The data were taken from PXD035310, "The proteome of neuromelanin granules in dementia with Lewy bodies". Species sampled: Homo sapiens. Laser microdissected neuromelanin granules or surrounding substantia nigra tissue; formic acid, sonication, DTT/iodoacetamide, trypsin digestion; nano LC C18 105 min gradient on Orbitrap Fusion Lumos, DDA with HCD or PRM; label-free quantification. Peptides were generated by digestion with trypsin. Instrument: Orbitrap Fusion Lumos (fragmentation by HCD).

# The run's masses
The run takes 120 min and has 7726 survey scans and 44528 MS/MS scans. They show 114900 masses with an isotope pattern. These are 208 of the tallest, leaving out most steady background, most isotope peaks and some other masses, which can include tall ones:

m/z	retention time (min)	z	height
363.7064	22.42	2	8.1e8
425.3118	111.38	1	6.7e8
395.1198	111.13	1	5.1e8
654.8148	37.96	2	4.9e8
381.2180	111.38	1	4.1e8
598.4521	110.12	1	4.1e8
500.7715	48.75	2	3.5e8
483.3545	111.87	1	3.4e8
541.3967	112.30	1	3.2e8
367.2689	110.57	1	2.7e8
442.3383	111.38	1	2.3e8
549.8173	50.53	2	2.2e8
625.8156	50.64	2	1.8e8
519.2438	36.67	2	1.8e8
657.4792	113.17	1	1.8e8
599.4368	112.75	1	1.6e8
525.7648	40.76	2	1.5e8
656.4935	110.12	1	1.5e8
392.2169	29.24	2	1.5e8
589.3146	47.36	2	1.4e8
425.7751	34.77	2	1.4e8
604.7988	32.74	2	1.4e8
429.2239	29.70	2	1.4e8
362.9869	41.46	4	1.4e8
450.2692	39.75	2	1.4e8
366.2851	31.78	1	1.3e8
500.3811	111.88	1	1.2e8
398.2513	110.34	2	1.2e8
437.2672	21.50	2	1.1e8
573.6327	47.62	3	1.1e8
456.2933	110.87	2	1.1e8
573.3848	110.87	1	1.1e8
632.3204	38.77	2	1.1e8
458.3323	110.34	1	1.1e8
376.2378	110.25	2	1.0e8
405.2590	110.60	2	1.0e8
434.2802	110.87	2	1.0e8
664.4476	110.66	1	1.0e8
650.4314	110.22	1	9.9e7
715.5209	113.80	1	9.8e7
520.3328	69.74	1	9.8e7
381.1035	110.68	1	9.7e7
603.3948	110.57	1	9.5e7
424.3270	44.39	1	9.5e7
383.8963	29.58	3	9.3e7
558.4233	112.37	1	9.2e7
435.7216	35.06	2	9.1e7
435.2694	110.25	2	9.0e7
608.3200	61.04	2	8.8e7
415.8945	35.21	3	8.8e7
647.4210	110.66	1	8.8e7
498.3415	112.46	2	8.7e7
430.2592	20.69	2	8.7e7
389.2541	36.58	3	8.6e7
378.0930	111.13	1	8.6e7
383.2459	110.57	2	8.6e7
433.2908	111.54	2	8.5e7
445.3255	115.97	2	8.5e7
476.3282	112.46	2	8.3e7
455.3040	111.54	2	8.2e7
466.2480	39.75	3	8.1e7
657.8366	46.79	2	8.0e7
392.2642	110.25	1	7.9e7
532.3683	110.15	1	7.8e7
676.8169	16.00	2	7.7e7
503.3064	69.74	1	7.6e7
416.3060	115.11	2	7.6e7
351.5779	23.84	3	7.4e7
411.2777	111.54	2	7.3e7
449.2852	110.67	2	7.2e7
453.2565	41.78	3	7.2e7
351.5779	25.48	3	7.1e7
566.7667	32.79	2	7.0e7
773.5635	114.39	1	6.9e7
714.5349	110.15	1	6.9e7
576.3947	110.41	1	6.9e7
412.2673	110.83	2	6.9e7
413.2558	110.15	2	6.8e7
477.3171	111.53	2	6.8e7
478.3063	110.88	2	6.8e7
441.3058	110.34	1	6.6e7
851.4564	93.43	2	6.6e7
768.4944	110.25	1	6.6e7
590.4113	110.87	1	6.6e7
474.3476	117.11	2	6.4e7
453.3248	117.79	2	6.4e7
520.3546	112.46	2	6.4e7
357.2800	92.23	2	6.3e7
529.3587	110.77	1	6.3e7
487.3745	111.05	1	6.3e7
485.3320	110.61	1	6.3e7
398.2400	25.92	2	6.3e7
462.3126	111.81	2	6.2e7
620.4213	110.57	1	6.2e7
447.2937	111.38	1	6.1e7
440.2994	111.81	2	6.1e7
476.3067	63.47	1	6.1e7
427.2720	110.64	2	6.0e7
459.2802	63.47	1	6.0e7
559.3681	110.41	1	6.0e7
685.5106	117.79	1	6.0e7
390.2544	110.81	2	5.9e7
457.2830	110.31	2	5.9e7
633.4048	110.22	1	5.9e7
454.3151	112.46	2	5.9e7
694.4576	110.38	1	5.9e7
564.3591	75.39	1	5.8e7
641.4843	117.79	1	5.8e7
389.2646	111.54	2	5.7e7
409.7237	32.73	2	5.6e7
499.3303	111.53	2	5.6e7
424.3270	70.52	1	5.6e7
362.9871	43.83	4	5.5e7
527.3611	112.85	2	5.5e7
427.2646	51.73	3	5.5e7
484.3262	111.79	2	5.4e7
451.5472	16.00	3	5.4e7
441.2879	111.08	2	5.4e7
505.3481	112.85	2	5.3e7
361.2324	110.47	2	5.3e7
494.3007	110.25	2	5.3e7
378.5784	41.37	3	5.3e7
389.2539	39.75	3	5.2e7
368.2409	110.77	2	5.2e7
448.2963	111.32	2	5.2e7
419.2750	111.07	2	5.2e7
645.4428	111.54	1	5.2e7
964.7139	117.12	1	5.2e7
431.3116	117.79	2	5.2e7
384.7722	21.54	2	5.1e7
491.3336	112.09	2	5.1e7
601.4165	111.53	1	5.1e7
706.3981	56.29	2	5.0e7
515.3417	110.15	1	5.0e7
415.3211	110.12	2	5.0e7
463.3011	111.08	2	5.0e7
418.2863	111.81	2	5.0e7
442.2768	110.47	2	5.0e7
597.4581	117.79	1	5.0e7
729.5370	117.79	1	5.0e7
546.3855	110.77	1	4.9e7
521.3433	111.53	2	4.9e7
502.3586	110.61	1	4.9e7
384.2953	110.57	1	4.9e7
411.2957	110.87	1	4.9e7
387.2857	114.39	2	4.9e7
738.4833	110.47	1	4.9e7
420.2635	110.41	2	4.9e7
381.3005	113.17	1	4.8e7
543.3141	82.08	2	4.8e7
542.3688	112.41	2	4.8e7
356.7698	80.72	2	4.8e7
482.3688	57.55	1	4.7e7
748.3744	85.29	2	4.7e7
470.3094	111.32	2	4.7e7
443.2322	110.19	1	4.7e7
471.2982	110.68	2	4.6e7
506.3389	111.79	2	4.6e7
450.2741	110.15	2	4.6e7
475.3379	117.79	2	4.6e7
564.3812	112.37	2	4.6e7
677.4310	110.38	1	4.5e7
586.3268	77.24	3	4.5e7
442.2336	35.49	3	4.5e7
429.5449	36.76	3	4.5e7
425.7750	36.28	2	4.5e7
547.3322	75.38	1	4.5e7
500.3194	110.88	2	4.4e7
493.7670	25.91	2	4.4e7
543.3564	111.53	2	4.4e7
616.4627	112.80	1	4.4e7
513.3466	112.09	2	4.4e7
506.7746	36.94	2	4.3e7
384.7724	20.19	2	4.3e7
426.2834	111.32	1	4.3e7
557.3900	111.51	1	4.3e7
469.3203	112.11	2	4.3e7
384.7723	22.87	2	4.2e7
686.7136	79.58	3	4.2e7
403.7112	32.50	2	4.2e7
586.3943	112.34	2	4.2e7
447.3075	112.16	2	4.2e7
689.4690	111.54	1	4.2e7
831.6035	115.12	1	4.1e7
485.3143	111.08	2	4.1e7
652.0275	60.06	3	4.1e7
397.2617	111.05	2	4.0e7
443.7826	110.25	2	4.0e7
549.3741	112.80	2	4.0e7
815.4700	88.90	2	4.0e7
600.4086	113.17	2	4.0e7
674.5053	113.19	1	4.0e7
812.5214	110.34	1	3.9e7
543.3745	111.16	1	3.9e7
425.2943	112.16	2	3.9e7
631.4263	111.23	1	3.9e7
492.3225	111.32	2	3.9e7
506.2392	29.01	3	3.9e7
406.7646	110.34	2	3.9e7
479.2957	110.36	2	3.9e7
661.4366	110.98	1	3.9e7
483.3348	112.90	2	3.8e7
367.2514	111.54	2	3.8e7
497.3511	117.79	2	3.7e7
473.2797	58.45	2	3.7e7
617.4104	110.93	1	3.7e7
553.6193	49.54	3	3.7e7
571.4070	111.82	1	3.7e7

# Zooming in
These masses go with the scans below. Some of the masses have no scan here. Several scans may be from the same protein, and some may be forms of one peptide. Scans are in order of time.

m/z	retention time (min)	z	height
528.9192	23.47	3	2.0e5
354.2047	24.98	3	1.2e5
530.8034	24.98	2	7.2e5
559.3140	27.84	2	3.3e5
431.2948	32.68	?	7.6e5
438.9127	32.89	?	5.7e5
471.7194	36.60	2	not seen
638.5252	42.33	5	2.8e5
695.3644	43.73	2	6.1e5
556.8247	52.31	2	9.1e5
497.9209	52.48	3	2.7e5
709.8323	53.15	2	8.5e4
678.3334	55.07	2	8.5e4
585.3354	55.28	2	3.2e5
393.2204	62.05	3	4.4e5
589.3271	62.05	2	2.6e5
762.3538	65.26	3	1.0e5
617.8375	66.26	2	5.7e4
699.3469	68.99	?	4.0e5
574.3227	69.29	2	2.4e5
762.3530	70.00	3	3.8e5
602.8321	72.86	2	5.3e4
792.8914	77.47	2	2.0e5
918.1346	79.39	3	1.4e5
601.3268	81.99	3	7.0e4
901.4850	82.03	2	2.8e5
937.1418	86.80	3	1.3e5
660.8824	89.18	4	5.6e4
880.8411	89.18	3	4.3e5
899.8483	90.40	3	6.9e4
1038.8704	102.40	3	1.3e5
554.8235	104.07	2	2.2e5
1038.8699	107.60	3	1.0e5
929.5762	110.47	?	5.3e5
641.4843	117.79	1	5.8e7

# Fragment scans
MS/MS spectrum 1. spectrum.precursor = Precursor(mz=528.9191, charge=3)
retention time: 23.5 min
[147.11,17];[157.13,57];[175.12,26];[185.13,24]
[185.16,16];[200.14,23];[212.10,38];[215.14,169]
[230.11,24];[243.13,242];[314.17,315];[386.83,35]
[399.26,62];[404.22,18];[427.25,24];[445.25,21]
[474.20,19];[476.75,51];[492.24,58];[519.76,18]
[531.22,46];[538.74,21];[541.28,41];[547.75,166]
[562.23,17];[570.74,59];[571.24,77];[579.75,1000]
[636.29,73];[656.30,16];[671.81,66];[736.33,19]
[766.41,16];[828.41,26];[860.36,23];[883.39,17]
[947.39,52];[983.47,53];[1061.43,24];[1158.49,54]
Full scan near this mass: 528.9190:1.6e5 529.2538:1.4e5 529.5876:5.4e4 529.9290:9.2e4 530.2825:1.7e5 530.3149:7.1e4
Proposed sequence: LEAIPNSGM(+15.99)DHTQR (99%)
Fragment matches: 175.12 is y1, 404.22 is y3, 541.28 is y4, 656.30 is y5, 860.36 is y7, 947.39 is y8, 474.20 is y8^2, 1061.43 is y9, 531.22 is y9^2, 1158.49 is y10, 579.75 is y10^2, 636.29 is y11^2, 671.81 is y12^2, 736.33 is y13^2, 243.13 is b2, 314.17 is b3, 427.25 is b4, 883.39 is y8-64, 547.75 is y10-64^2, 570.74 is y10-18^2, 571.24 is y10-17^2, 215.14 is a2, 399.26 is a4, 157.13 is internal-AI-28, 185.13 is internal-AI, 212.10 is internal-PN, 230.11 is internal-TQ

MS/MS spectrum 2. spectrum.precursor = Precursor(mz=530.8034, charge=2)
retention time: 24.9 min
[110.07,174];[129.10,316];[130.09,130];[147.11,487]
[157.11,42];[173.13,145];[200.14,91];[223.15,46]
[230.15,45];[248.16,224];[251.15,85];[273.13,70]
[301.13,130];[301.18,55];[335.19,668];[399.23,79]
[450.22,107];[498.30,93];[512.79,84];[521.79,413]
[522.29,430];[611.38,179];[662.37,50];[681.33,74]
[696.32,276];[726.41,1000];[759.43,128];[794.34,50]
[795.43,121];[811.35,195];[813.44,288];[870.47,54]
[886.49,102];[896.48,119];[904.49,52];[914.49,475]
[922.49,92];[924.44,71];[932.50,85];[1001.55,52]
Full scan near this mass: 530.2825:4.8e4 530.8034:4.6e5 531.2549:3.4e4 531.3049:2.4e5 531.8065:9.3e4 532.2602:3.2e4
Proposed sequence: RLEVLDSTK (99%)
Fragment matches: 147.11 is y1, 248.16 is y2, 335.19 is y3, 450.22 is y4, 662.37 is y6, 904.49 is y8, 399.23 is b3, 498.30 is b4, 611.38 is b5, 726.41 is b6, 813.44 is b7, 914.49 is b8, 129.10 is y1-18, 130.09 is y1-17, 230.15 is y2-18, 795.43 is b7-18, 896.48 is b8-18, 886.49 is a8, 521.79 is precursor-18^2, 522.29 is precursor-17^2

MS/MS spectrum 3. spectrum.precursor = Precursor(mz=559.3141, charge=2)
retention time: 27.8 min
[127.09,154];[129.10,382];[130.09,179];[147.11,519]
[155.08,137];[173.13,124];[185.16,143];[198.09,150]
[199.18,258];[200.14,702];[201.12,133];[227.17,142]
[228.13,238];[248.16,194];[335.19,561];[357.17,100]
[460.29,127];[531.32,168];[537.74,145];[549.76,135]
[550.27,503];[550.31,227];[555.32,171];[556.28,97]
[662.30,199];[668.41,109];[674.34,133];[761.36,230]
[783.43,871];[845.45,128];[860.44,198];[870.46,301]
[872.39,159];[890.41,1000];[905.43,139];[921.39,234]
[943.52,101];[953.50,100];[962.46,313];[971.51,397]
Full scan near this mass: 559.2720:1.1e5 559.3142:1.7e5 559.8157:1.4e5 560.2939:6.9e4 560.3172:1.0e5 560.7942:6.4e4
Proposed sequence: (+57.02)-RLEVLDSTK (35%); else RLE(+57.02)VLDSTK (20%); else something unlisted (45%)
Same sequence; the site is what is uncertain.
Fragment matches (best match): 147.11 is y1, 248.16 is y2, 335.19 is y3, 555.32 is b4, 668.41 is b5, 783.43 is b6, 870.46 is b7, 971.51 is b8, 129.10 is y1-18, 130.09 is y1-17, 953.50 is b8-18, 943.52 is a8, 550.31 is precursor-18^2

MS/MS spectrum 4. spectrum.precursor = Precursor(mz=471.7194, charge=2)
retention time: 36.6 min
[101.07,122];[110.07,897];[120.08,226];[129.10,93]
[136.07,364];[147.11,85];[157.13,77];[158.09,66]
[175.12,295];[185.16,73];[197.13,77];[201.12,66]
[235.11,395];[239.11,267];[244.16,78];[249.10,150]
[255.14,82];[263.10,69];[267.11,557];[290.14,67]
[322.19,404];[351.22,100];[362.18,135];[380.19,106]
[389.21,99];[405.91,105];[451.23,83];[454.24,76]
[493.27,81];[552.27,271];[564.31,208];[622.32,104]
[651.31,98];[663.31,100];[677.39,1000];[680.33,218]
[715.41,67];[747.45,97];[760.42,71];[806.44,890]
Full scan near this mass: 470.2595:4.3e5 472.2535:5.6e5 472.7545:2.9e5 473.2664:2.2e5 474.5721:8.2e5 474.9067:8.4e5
Proposed sequence: DFQYVDR (90%)
Fragment matches: 175.12 is y1, 290.14 is y2, 389.21 is y3, 552.27 is y4, 680.33 is y5, 263.10 is b2, 158.09 is y1-17, 663.31 is y5-17, 235.11 is a2, 101.07 is immonium Q, 120.08 is immonium F, 136.07 is immonium Y
Probably co-isolated: HELIEFR [z=2] - 267.11 is b2, 322.19 is y2, 380.19 is b3, 451.23 is y3, 493.27 is b4, 564.31 is y4, 622.32 is b5, 677.39 is y5, 806.44 is y6

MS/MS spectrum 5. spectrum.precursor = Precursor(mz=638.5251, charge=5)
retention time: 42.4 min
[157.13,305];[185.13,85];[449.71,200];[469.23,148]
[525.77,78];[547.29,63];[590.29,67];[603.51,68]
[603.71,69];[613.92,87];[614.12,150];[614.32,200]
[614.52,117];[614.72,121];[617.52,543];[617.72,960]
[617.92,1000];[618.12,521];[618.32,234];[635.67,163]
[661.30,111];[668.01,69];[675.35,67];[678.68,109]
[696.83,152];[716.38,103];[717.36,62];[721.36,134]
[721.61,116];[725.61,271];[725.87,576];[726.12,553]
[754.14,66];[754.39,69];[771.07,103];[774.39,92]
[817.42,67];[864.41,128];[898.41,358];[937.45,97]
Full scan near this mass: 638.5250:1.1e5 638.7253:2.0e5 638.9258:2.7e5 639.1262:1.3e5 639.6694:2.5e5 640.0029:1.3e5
Proposed sequence: no reliable match

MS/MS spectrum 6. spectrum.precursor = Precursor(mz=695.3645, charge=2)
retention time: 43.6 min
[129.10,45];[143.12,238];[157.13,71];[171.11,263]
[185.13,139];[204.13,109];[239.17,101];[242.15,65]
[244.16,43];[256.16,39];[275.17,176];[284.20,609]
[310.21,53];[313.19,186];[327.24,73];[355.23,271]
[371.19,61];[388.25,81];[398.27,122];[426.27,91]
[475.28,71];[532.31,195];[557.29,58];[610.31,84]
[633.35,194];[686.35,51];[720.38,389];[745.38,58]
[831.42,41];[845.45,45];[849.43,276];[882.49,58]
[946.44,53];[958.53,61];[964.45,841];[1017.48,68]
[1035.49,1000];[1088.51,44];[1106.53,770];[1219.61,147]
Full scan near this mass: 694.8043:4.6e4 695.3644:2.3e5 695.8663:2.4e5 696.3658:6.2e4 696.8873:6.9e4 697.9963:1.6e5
Proposed sequence: AVLAAASPYFHDK (90%)
Fragment matches: 964.45 is y8, 1035.49 is y9, 1106.53 is y10, 1219.61 is y11, 610.31 is y11^2, 171.11 is b2, 284.20 is b3, 355.23 is b4, 426.27 is b5, 129.10 is y1-18, 946.44 is y8-18, 1017.48 is y9-18, 1088.51 is y10-18, 143.12 is a2, 327.24 is a4, 398.27 is a5, 686.35 is precursor-18^2, 157.13 is internal-LA-28, 185.13 is internal-LA, 256.16 is internal-LAA

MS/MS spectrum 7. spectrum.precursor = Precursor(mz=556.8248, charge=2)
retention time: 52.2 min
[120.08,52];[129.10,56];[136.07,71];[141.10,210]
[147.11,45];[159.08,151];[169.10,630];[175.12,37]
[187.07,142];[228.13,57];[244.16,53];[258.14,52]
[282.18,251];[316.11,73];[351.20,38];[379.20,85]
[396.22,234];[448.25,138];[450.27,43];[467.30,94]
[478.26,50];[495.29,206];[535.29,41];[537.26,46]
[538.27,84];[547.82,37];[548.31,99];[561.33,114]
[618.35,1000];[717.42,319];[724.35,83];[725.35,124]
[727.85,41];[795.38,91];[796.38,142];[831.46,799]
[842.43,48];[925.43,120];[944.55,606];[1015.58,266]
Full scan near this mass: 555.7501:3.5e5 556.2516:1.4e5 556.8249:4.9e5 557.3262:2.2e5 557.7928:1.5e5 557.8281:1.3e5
Proposed sequence: PAINVGLSVSR (90%)
Fragment matches: 175.12 is y1, 448.25 is y4, 561.33 is y5, 618.35 is y6, 717.42 is y7, 831.46 is y8, 944.55 is y9, 1015.58 is y10, 169.10 is b2, 282.18 is b3, 396.22 is b4, 495.29 is b5, 379.20 is b4-17, 478.26 is b5-17, 535.29 is b6-17, 141.10 is a2, 467.30 is a5, 547.82 is precursor-18^2, 548.31 is precursor-17^2, 228.13 is internal-IN, 258.14 is internal-GLS

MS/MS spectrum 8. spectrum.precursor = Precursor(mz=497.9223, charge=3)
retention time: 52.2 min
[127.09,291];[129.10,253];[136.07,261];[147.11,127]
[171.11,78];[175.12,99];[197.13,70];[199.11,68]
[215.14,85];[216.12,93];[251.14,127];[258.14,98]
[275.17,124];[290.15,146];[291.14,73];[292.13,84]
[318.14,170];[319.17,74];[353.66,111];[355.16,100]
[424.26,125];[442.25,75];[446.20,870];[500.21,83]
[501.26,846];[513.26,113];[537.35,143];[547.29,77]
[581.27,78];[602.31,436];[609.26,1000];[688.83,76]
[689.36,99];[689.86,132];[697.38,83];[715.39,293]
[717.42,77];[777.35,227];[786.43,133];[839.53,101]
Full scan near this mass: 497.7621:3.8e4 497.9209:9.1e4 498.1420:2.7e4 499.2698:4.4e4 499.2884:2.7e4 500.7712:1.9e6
Proposed sequence: (+57.02)-PYQYPALTPEQK (75%); else something unlisted (25%)
Fragment matches: 147.11 is y1, 275.17 is y2, 501.26 is y4, 251.14 is y4^2, 602.31 is y5, 715.39 is y6, 786.43 is y7, 442.25 is y8^2, 318.14 is b2, 446.20 is b3, 609.26 is b4, 777.35 is b6, 129.10 is y1-18, 258.14 is y2-17, 697.38 is y6-18, 127.09 is a1, 290.15 is a2, 581.27 is a4, 171.11 is internal-TP-28, 197.13 is internal-LT-18, 199.11 is internal-TP, 215.14 is internal-LT, 292.13 is internal-YQ, 355.16 is internal-PEQ, 136.07 is immonium Y

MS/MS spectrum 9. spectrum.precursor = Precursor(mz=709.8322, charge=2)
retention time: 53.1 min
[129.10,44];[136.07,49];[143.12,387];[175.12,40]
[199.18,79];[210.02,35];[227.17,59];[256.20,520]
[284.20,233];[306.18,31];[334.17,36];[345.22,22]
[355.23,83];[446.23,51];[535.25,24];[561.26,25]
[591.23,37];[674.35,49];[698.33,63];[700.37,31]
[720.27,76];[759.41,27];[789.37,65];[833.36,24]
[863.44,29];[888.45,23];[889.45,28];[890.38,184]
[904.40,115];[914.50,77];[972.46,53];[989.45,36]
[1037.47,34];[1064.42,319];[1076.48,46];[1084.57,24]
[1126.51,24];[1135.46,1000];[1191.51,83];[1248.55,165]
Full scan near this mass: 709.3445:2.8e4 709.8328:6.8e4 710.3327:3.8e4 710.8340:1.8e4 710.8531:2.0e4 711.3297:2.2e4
Proposed sequence: (+57.02)-ILAC(+57.02)DDLDEAAR (85%); else something unlisted (15%)
Fragment matches: 175.12 is y1, 446.23 is y4, 561.26 is y5, 674.35 is y6, 789.37 is y7, 904.40 is y8, 1064.42 is y9, 1135.46 is y10, 1248.55 is y11, 284.20 is b2, 355.23 is b3, 143.12 is a1, 256.20 is a2

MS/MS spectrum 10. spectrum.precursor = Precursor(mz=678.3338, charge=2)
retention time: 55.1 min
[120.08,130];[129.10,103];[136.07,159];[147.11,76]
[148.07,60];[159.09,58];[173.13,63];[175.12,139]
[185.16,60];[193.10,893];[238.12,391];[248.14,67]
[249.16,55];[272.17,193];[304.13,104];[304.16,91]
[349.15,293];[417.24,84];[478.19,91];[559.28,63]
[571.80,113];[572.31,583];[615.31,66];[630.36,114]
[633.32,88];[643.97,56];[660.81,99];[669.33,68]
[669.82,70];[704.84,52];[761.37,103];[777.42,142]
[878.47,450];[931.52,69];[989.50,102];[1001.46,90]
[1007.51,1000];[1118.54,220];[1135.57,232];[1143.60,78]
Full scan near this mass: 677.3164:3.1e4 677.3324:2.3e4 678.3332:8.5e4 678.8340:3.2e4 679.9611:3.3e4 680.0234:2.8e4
Proposed sequence: (+57.02)-YQETFNVIER (85%); else something unlisted (15%)
Fragment matches: 175.12 is y1, 304.16 is y2, 417.24 is y3, 630.36 is y5, 777.42 is y6, 878.47 is y7, 1007.51 is y8, 1135.57 is y9, 349.15 is b2, 478.19 is b3, 989.50 is y8-18, 1118.54 is y9-17, 559.28 is y9-18^2, 193.10 is a1, 669.33 is precursor-18^2, 669.82 is precursor-17^2, 120.08 is immonium F, 136.07 is immonium Y

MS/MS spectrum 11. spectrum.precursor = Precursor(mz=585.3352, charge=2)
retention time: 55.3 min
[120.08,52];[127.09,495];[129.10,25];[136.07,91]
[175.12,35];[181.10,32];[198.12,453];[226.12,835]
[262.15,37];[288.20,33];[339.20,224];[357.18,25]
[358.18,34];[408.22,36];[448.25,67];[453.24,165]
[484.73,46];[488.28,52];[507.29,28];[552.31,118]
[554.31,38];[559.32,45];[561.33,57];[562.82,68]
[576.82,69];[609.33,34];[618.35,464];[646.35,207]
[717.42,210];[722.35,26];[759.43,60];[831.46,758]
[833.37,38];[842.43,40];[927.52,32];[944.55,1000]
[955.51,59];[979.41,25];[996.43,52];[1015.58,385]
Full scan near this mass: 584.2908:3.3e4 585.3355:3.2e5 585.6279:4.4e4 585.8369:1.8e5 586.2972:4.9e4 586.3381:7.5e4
Proposed sequence: (+57.02)-LAPNVTTIQR (25%); else (+57.02)-LANPVTTIQR (5%); else something unlisted (70%)
Two adjacent residues could be the other way round.
Fragment matches (best match): 175.12 is y1, 618.35 is y5, 717.42 is y6, 831.46 is y7, 339.20 is b3, 453.24 is b4, 552.31 is b5, 576.82 is precursor-17^2

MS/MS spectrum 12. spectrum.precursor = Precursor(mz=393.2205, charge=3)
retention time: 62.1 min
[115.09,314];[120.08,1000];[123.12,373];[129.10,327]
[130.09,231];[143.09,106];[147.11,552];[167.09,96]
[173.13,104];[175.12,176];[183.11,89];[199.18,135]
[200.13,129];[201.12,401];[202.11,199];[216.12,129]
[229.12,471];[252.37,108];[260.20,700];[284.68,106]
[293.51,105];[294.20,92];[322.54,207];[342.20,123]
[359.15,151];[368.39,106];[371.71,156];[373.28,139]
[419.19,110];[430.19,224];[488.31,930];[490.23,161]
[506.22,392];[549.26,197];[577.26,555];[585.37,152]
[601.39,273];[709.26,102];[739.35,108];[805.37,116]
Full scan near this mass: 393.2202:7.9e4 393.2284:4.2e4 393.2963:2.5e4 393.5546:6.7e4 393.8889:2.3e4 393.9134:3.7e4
Proposed sequence: DKDFAIDIIK (99%)
Fragment matches: 147.11 is y1, 260.20 is y2, 373.28 is y3, 488.31 is y4, 601.39 is y5, 359.15 is b3, 506.22 is b4, 577.26 is b5, 805.37 is b7, 129.10 is y1-18, 130.09 is y1-17, 549.26 is a5, 201.12 is internal-ID-28, 229.12 is internal-ID, 342.20 is internal-IDI, 120.08 is immonium F

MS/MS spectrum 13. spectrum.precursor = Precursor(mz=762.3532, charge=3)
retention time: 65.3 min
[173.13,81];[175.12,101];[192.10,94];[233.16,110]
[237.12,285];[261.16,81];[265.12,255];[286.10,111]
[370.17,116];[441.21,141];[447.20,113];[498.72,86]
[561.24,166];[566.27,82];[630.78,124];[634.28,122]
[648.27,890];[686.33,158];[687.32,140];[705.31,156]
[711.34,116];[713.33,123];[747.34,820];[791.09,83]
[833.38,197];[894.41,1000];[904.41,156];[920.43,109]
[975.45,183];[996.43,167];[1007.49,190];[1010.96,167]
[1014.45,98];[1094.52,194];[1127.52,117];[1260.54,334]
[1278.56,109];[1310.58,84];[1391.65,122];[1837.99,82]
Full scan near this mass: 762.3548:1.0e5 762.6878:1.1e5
Proposed sequence: YTPSGQAGAAASESLFVSNH(+57.02)AY (70%); else something unlisted (30%)
Fragment matches: 447.20 is y3, 561.24 is y4, 648.27 is y5, 747.34 is y6, 894.41 is y7, 1007.49 is y8, 1094.52 is y9, 1310.58 is y11, 1010.96 is y20^2, 265.12 is b2, 634.28 is b6, 705.31 is b7, 833.38 is b9, 904.41 is b10, 975.45 is b11, 1278.56 is b14, 1391.65 is b15, 1260.54 is b14-18, 237.12 is a2, 233.16 is internal-LF-28, 261.16 is internal-LF, 370.17 is internal-PSGQ, 441.21 is internal-PSGQA

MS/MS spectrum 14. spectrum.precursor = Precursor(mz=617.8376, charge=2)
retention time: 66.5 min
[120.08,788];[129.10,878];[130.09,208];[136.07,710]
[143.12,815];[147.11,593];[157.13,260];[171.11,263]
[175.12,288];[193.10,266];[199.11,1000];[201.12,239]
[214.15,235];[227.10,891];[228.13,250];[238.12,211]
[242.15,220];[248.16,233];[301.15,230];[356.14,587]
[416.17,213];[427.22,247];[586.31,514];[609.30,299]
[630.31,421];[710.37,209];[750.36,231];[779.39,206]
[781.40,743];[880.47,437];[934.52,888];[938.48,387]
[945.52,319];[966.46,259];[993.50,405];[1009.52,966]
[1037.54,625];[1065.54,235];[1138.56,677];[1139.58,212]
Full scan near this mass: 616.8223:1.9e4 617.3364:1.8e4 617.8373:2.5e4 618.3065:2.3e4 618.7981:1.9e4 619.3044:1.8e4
Proposed sequence: unknown

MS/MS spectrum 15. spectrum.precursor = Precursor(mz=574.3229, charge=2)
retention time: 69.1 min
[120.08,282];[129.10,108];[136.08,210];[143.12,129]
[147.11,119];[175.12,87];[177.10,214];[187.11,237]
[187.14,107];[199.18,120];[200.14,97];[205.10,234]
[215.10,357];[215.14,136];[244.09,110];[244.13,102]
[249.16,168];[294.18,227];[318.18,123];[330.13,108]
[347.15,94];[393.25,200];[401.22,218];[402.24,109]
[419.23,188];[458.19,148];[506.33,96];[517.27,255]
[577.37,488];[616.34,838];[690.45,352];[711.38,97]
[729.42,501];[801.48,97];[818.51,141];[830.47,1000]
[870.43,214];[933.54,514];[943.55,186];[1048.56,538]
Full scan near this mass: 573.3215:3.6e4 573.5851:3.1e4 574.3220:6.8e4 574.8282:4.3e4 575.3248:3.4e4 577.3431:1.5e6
Proposed sequence: VDDQIAIVFK (99%)
Fragment matches: 147.11 is y1, 294.18 is y2, 393.25 is y3, 506.33 is y4, 577.37 is y5, 690.45 is y6, 818.51 is y7, 933.54 is y8, 1048.56 is y9, 215.10 is b2, 330.13 is b3, 458.19 is b4, 129.10 is y1-18, 801.48 is y7-17, 187.11 is a2, 244.09 is internal-DQ, 120.08 is immonium F

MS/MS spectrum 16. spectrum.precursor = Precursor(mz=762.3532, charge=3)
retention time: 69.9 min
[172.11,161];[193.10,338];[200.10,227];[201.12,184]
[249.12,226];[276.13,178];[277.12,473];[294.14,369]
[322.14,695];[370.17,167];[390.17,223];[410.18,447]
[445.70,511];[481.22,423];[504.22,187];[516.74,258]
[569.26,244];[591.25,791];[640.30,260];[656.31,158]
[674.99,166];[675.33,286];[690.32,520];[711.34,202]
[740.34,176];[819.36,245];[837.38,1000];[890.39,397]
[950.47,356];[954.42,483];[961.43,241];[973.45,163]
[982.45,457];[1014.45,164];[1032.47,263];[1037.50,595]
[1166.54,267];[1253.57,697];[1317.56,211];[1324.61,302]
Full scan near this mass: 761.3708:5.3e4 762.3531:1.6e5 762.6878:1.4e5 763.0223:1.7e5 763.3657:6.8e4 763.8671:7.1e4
Proposed sequence: no peptide assigned

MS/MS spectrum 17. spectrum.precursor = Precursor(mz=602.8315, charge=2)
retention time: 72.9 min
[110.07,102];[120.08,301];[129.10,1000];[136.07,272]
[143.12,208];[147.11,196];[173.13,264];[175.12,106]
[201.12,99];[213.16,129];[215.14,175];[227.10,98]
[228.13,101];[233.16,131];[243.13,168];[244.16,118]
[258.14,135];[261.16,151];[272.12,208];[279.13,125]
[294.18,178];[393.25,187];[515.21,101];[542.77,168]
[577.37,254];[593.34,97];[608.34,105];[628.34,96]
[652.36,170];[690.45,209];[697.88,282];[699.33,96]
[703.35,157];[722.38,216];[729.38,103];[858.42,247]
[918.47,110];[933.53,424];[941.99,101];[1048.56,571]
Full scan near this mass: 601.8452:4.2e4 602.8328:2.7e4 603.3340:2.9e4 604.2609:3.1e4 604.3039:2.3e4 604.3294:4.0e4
Compared with scan 15, the neutral mass is about 57.02 Da heavier. Shared peaks include that scan's y1, y2, y3, y5, y6, y8 and y9. Moved by the same mass: scan 15's b2 to 272.12, b4 to 515.21.
Proposed sequence: (+57.02)-VDDQIAIVFK (80%); else something unlisted (20%)
Fragment matches: 147.11 is y1, 294.18 is y2, 393.25 is y3, 577.37 is y5, 690.45 is y6, 933.53 is y8, 1048.56 is y9, 272.12 is b2, 515.21 is b4, 699.33 is b6, 129.10 is a1, 213.16 is internal-IV, 120.08 is immonium F

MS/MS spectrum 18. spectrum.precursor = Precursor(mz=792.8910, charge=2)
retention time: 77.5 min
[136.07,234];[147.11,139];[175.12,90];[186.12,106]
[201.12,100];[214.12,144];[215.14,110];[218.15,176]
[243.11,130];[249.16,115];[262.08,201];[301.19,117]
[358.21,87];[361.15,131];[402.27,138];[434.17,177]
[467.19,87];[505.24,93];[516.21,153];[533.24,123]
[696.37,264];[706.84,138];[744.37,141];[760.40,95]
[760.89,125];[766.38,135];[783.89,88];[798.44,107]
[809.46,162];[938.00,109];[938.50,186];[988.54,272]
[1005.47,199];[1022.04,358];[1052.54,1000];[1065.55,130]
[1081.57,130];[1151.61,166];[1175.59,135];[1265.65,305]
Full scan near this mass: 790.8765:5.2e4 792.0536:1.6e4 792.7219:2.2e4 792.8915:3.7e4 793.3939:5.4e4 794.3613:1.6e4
Proposed sequence: TSMNVNEIFM(+15.99)AIAK (99%)
Fragment matches: 147.11 is y1, 218.15 is y2, 402.27 is y4, 696.37 is y6, 809.46 is y7, 938.50 is y8, 1052.54 is y9, 1151.61 is y10, 1265.65 is y11, 434.17 is b4, 533.24 is b5, 201.12 is y2-17, 988.54 is y9-64, 516.21 is b5-17, 505.24 is a5, 760.89 is precursor-64^2, 783.89 is precursor-18^2, 186.12 is internal-NV-28, 214.12 is internal-NV

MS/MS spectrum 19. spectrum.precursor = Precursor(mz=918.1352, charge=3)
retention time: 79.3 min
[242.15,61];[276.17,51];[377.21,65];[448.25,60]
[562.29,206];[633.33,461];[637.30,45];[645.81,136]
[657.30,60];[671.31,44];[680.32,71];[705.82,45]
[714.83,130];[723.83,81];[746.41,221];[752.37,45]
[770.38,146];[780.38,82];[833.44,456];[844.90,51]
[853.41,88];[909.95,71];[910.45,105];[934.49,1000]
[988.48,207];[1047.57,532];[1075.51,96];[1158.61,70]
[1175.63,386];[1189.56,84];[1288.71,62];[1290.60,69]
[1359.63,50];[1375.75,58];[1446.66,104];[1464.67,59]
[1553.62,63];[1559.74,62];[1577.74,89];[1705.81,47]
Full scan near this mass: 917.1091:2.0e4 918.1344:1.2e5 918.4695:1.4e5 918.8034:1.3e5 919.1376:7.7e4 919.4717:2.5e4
Proposed sequence: FAAEHTIFASNTSSLQITSIANATTR (99%)
Fragment matches: 276.17 is y2, 377.21 is y3, 448.25 is y4, 562.29 is y5, 633.33 is y6, 746.41 is y7, 833.44 is y8, 934.49 is y9, 1047.57 is y10, 1175.63 is y11, 1288.71 is y12, 1375.75 is y13, 657.30 is b6, 770.38 is b7, 988.48 is b9, 1075.51 is b10, 1189.56 is b11, 1290.60 is b12, 645.81 is b12^2, 1464.67 is b14, 1577.74 is b15, 1705.81 is b16, 853.41 is b16^2, 909.95 is b17^2, 1158.61 is y11-17, 752.37 is b7-18, 1359.63 is b13-18, 680.32 is b13-18^2, 1446.66 is b14-18, 723.83 is b14-18^2, 1559.74 is b15-18, 780.38 is b15-18^2, 844.90 is b16-17^2, 242.15 is internal-LQ, 910.45 is b17^2 isotope

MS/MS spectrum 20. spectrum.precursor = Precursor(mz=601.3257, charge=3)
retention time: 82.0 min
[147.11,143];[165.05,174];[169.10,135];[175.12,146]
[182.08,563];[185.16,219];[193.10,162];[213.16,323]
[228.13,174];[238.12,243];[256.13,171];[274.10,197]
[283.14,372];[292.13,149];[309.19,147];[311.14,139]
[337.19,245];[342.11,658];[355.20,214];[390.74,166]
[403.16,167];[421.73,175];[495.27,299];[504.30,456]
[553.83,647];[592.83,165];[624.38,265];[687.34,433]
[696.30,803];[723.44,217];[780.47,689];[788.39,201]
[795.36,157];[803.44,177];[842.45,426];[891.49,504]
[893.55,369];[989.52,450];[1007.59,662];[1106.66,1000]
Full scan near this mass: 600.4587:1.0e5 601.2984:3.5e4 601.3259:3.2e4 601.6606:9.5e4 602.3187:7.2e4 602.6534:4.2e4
Proposed sequence: RPLVASVGLNVPASVC(+57.02)Y (99%)
Fragment matches: 182.08 is y1, 342.11 is y2, 696.30 is y6, 795.36 is y7, 624.38 is b6, 723.44 is b7, 780.47 is b8, 390.74 is b8^2, 893.55 is b9, 1007.59 is b10, 504.30 is b10^2, 1106.66 is b11, 553.83 is b11^2, 175.12 is b3-18^2, 169.10 is internal-PA, 185.16 is internal-LV-28, 213.16 is internal-LV, 228.13 is internal-LN, 238.12 is internal-PAS-18, 256.13 is internal-PAS, 355.20 is internal-VPAS

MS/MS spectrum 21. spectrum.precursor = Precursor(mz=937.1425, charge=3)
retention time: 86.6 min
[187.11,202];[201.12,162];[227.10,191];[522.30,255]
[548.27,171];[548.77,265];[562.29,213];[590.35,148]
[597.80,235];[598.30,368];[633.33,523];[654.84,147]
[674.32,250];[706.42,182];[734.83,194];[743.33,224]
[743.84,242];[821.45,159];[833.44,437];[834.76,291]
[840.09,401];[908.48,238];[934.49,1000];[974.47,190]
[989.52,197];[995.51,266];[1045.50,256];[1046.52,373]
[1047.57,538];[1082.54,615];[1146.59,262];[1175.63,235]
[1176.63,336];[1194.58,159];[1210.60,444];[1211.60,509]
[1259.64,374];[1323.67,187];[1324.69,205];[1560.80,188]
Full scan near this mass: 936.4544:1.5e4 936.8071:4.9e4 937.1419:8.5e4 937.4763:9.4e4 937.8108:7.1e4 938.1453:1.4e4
Proposed sequence: FAAEH(+57.02)TIFASNTSSLQITSIANATTR (15%); else (+57.02)-FAAEHTIFASNTSSLQITSIANATTR (10%); else something unlisted (75%)
Same sequence; the site is what is uncertain.
Fragment matches (best match): 562.29 is y5, 633.33 is y6, 833.44 is y8, 934.49 is y9, 1047.57 is y10, 1175.63 is y11, 974.47 is b8, 1045.50 is b9, 674.32 is b12^2, 1176.63 is y11 isotope

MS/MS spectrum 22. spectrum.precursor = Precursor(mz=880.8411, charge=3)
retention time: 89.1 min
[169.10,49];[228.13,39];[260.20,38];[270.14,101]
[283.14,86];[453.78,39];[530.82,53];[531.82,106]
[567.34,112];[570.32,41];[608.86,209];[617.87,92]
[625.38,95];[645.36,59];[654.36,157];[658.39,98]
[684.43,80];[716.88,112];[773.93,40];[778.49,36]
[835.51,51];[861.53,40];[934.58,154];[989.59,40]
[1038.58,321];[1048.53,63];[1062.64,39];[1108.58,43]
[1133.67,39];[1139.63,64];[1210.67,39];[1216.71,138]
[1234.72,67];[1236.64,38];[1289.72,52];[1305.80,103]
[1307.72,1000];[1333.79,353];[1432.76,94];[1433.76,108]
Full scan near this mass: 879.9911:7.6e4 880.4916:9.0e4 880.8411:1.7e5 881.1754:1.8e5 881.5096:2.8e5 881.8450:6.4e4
Proposed sequence: GVAGALRPLVQATVPATPEQPVLDLK (99%)
Fragment matches: 260.20 is y2, 684.43 is y6, 1038.58 is y9, 1139.63 is y10, 570.32 is y10^2, 1210.67 is y11, 1307.72 is y12, 654.36 is y12^2, 228.13 is b3, 625.38 is b7, 835.51 is b9, 934.58 is b10, 1062.64 is b11, 531.82 is b11^2, 1133.67 is b12, 567.34 is b12^2, 1234.72 is b13, 617.87 is b13^2, 1333.79 is b14, 1289.72 is y12-18, 645.36 is y12-18^2, 1216.71 is b13-18, 608.86 is b13-18^2, 658.39 is b14-18^2, 1305.80 is a14, 169.10 is internal-PA, 270.14 is internal-PAT

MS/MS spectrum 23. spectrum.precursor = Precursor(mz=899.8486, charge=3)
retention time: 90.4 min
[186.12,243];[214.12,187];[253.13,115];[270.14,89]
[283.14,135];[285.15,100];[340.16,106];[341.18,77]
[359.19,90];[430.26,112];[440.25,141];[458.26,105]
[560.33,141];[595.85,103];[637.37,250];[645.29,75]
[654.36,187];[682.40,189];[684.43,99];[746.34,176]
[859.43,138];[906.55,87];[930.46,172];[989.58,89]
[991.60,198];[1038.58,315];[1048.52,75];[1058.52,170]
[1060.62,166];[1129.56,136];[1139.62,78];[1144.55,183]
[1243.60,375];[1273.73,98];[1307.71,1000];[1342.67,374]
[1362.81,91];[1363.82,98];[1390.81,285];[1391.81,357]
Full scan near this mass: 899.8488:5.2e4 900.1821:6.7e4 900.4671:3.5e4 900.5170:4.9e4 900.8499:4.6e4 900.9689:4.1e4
Proposed sequence: (+57.02)-GVAGALRPLVQATVPATPEQPVLDLK (30%); else something unlisted (70%)
Fragment matches: 684.43 is y6, 1038.58 is y9, 1139.62 is y10, 1307.71 is y12, 654.36 is y12^2, 214.12 is b2, 285.15 is b3, 682.40 is b7, 991.60 is b10, 560.33 is b11^2, 595.85 is b12^2, 1390.81 is b14, 1273.73 is b13-18, 637.37 is b13-18^2, 186.12 is a2, 1362.81 is a14, 270.14 is internal-PAT, 1363.82 is a14 isotope, 1391.81 is b14 isotope

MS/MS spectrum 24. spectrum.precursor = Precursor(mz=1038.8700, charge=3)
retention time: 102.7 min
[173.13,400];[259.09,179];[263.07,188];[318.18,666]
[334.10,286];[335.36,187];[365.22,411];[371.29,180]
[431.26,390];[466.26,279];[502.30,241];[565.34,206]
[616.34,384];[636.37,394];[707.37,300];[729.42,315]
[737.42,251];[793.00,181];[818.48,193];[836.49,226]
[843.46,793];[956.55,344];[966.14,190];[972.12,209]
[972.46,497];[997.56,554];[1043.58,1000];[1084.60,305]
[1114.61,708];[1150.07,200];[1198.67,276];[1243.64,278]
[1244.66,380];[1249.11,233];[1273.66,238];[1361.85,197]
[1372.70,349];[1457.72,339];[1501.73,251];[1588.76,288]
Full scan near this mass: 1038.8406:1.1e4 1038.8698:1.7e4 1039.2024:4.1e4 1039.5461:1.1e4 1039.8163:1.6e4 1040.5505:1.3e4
Proposed sequence: no reliable match

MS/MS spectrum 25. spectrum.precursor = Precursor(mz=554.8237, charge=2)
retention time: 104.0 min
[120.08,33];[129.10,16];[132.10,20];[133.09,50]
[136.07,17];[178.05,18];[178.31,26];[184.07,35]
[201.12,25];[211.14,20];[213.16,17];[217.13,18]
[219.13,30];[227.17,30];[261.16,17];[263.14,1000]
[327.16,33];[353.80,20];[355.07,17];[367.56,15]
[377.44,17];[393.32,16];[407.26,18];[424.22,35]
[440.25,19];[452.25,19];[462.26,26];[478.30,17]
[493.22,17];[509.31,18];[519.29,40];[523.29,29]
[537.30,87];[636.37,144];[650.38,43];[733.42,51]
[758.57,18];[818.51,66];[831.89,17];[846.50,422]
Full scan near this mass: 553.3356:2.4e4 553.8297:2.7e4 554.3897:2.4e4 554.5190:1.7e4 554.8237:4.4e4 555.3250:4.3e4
Proposed sequence: LPVPASAPIPF (99%)
Fragment matches: 263.14 is y2, 211.14 is b2, 407.26 is b4, 478.30 is b5, 636.37 is b7, 733.42 is b8, 846.50 is b9, 818.51 is a9, 327.16 is internal-PASA, 424.22 is internal-PASAP, 452.25 is internal-PVPAS, 523.29 is internal-PVPASA, 537.30 is internal-PASAPI, 120.08 is immonium F

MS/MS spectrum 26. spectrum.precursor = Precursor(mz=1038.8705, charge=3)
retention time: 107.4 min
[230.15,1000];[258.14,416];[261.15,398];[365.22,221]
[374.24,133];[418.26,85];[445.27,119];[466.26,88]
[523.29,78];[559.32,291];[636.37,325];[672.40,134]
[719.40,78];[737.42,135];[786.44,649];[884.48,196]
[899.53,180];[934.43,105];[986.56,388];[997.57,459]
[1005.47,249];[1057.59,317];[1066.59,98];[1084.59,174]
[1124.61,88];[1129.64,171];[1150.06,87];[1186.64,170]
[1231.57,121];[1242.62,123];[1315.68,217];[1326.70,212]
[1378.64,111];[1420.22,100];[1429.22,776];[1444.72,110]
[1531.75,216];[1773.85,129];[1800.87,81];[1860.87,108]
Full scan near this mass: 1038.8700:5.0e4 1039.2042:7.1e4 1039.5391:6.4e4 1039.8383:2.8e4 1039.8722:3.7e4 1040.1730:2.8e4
Proposed sequence: no peptide assigned

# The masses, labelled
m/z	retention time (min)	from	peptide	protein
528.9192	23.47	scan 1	LEAIPNSGM(+15.99)DHTQR	SLC44A1
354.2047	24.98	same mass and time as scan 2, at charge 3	RLEVLDSTK	UQCRFS1 (or a close relative)
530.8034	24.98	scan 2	RLEVLDSTK	UQCRFS1 (or a close relative)
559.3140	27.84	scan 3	(+57.02)-RLEVLDSTK (only a guess)	UQCRFS1 (or a close relative), if the peptide is right
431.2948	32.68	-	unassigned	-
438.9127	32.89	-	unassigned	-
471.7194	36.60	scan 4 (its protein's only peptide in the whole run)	DFQYVDR	EPN1 (rests on one peptide)
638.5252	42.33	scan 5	unassigned	-
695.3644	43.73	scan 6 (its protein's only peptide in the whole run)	AVLAAASPYFHDK	ZBTB9 (rests on one peptide)
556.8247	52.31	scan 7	PAINVGLSVSR	ATP5F1A
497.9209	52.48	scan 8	(+57.02)-PYQYPALTPEQK (uncertain)	ALDOA, if the peptide is right
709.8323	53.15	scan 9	(+57.02)-ILAC(+57.02)DDLDEAAR	SUCLA2
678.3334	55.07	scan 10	(+57.02)-YQETFNVIER	ECH1
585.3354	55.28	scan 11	(+57.02)-LAPNVTTIQR (only a guess)	-
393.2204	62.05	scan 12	DKDFAIDIIK	PPA1
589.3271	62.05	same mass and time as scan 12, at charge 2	DKDFAIDIIK	PPA1
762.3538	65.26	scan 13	YTPSGQAGAAASESLFVSNH(+57.02)AY (uncertain)	ALDOA, if the peptide is right
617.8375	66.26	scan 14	unassigned	-
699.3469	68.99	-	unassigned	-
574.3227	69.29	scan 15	VDDQIAIVFK	PTPA
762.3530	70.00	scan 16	unassigned	-
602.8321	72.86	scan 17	(+57.02)-VDDQIAIVFK (uncertain)	PTPA, if the peptide is right
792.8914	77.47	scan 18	TSMNVNEIFM(+15.99)AIAK	RAB5A
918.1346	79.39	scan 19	FAAEHTIFASNTSSLQITSIANATTR	HADH
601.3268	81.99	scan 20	RPLVASVGLNVPASVC(+57.02)Y	UQCRFS1 (or a close relative)
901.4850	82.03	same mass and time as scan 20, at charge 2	RPLVASVGLNVPASVC(+57.02)Y	UQCRFS1 (or a close relative)
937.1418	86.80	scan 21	FAAEH(+57.02)TIFASNTSSLQITSIANATTR (only a guess)	HADH, if the peptide is right
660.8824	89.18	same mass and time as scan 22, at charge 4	GVAGALRPLVQATVPATPEQPVLDLK	UQCRFS1 (or a close relative)
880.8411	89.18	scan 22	GVAGALRPLVQATVPATPEQPVLDLK	UQCRFS1 (or a close relative)
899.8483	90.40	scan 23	(+57.02)-GVAGALRPLVQATVPATPEQPVLDLK (only a guess)	UQCRFS1 (or a close relative), if the peptide is right
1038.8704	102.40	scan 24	unassigned	-
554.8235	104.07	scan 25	LPVPASAPIPF	SLC44A1
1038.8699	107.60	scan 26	unassigned	-
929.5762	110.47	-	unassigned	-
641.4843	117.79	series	likely a PEG-type polymer or detergent, in a series with steps of C2H4O	-

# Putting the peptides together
- Scans 1 and 25: 2 peptides of Choline transporter-like protein 1 (SLC44A1, Q8WWI5). These scans cover residues 76-89 and 162-172 of its 657 residues.
- Scans 2, 20 and 22: 3 peptides of Cytochrome b-c1 complex subunit Rieske, mitochondrial (UQCRFS1, P47985). These scans cover residues 21-46, 62-78 and 93-101 of its 274 residues. Each could also come from a close relative. Scans 3 and 23 may belong here too.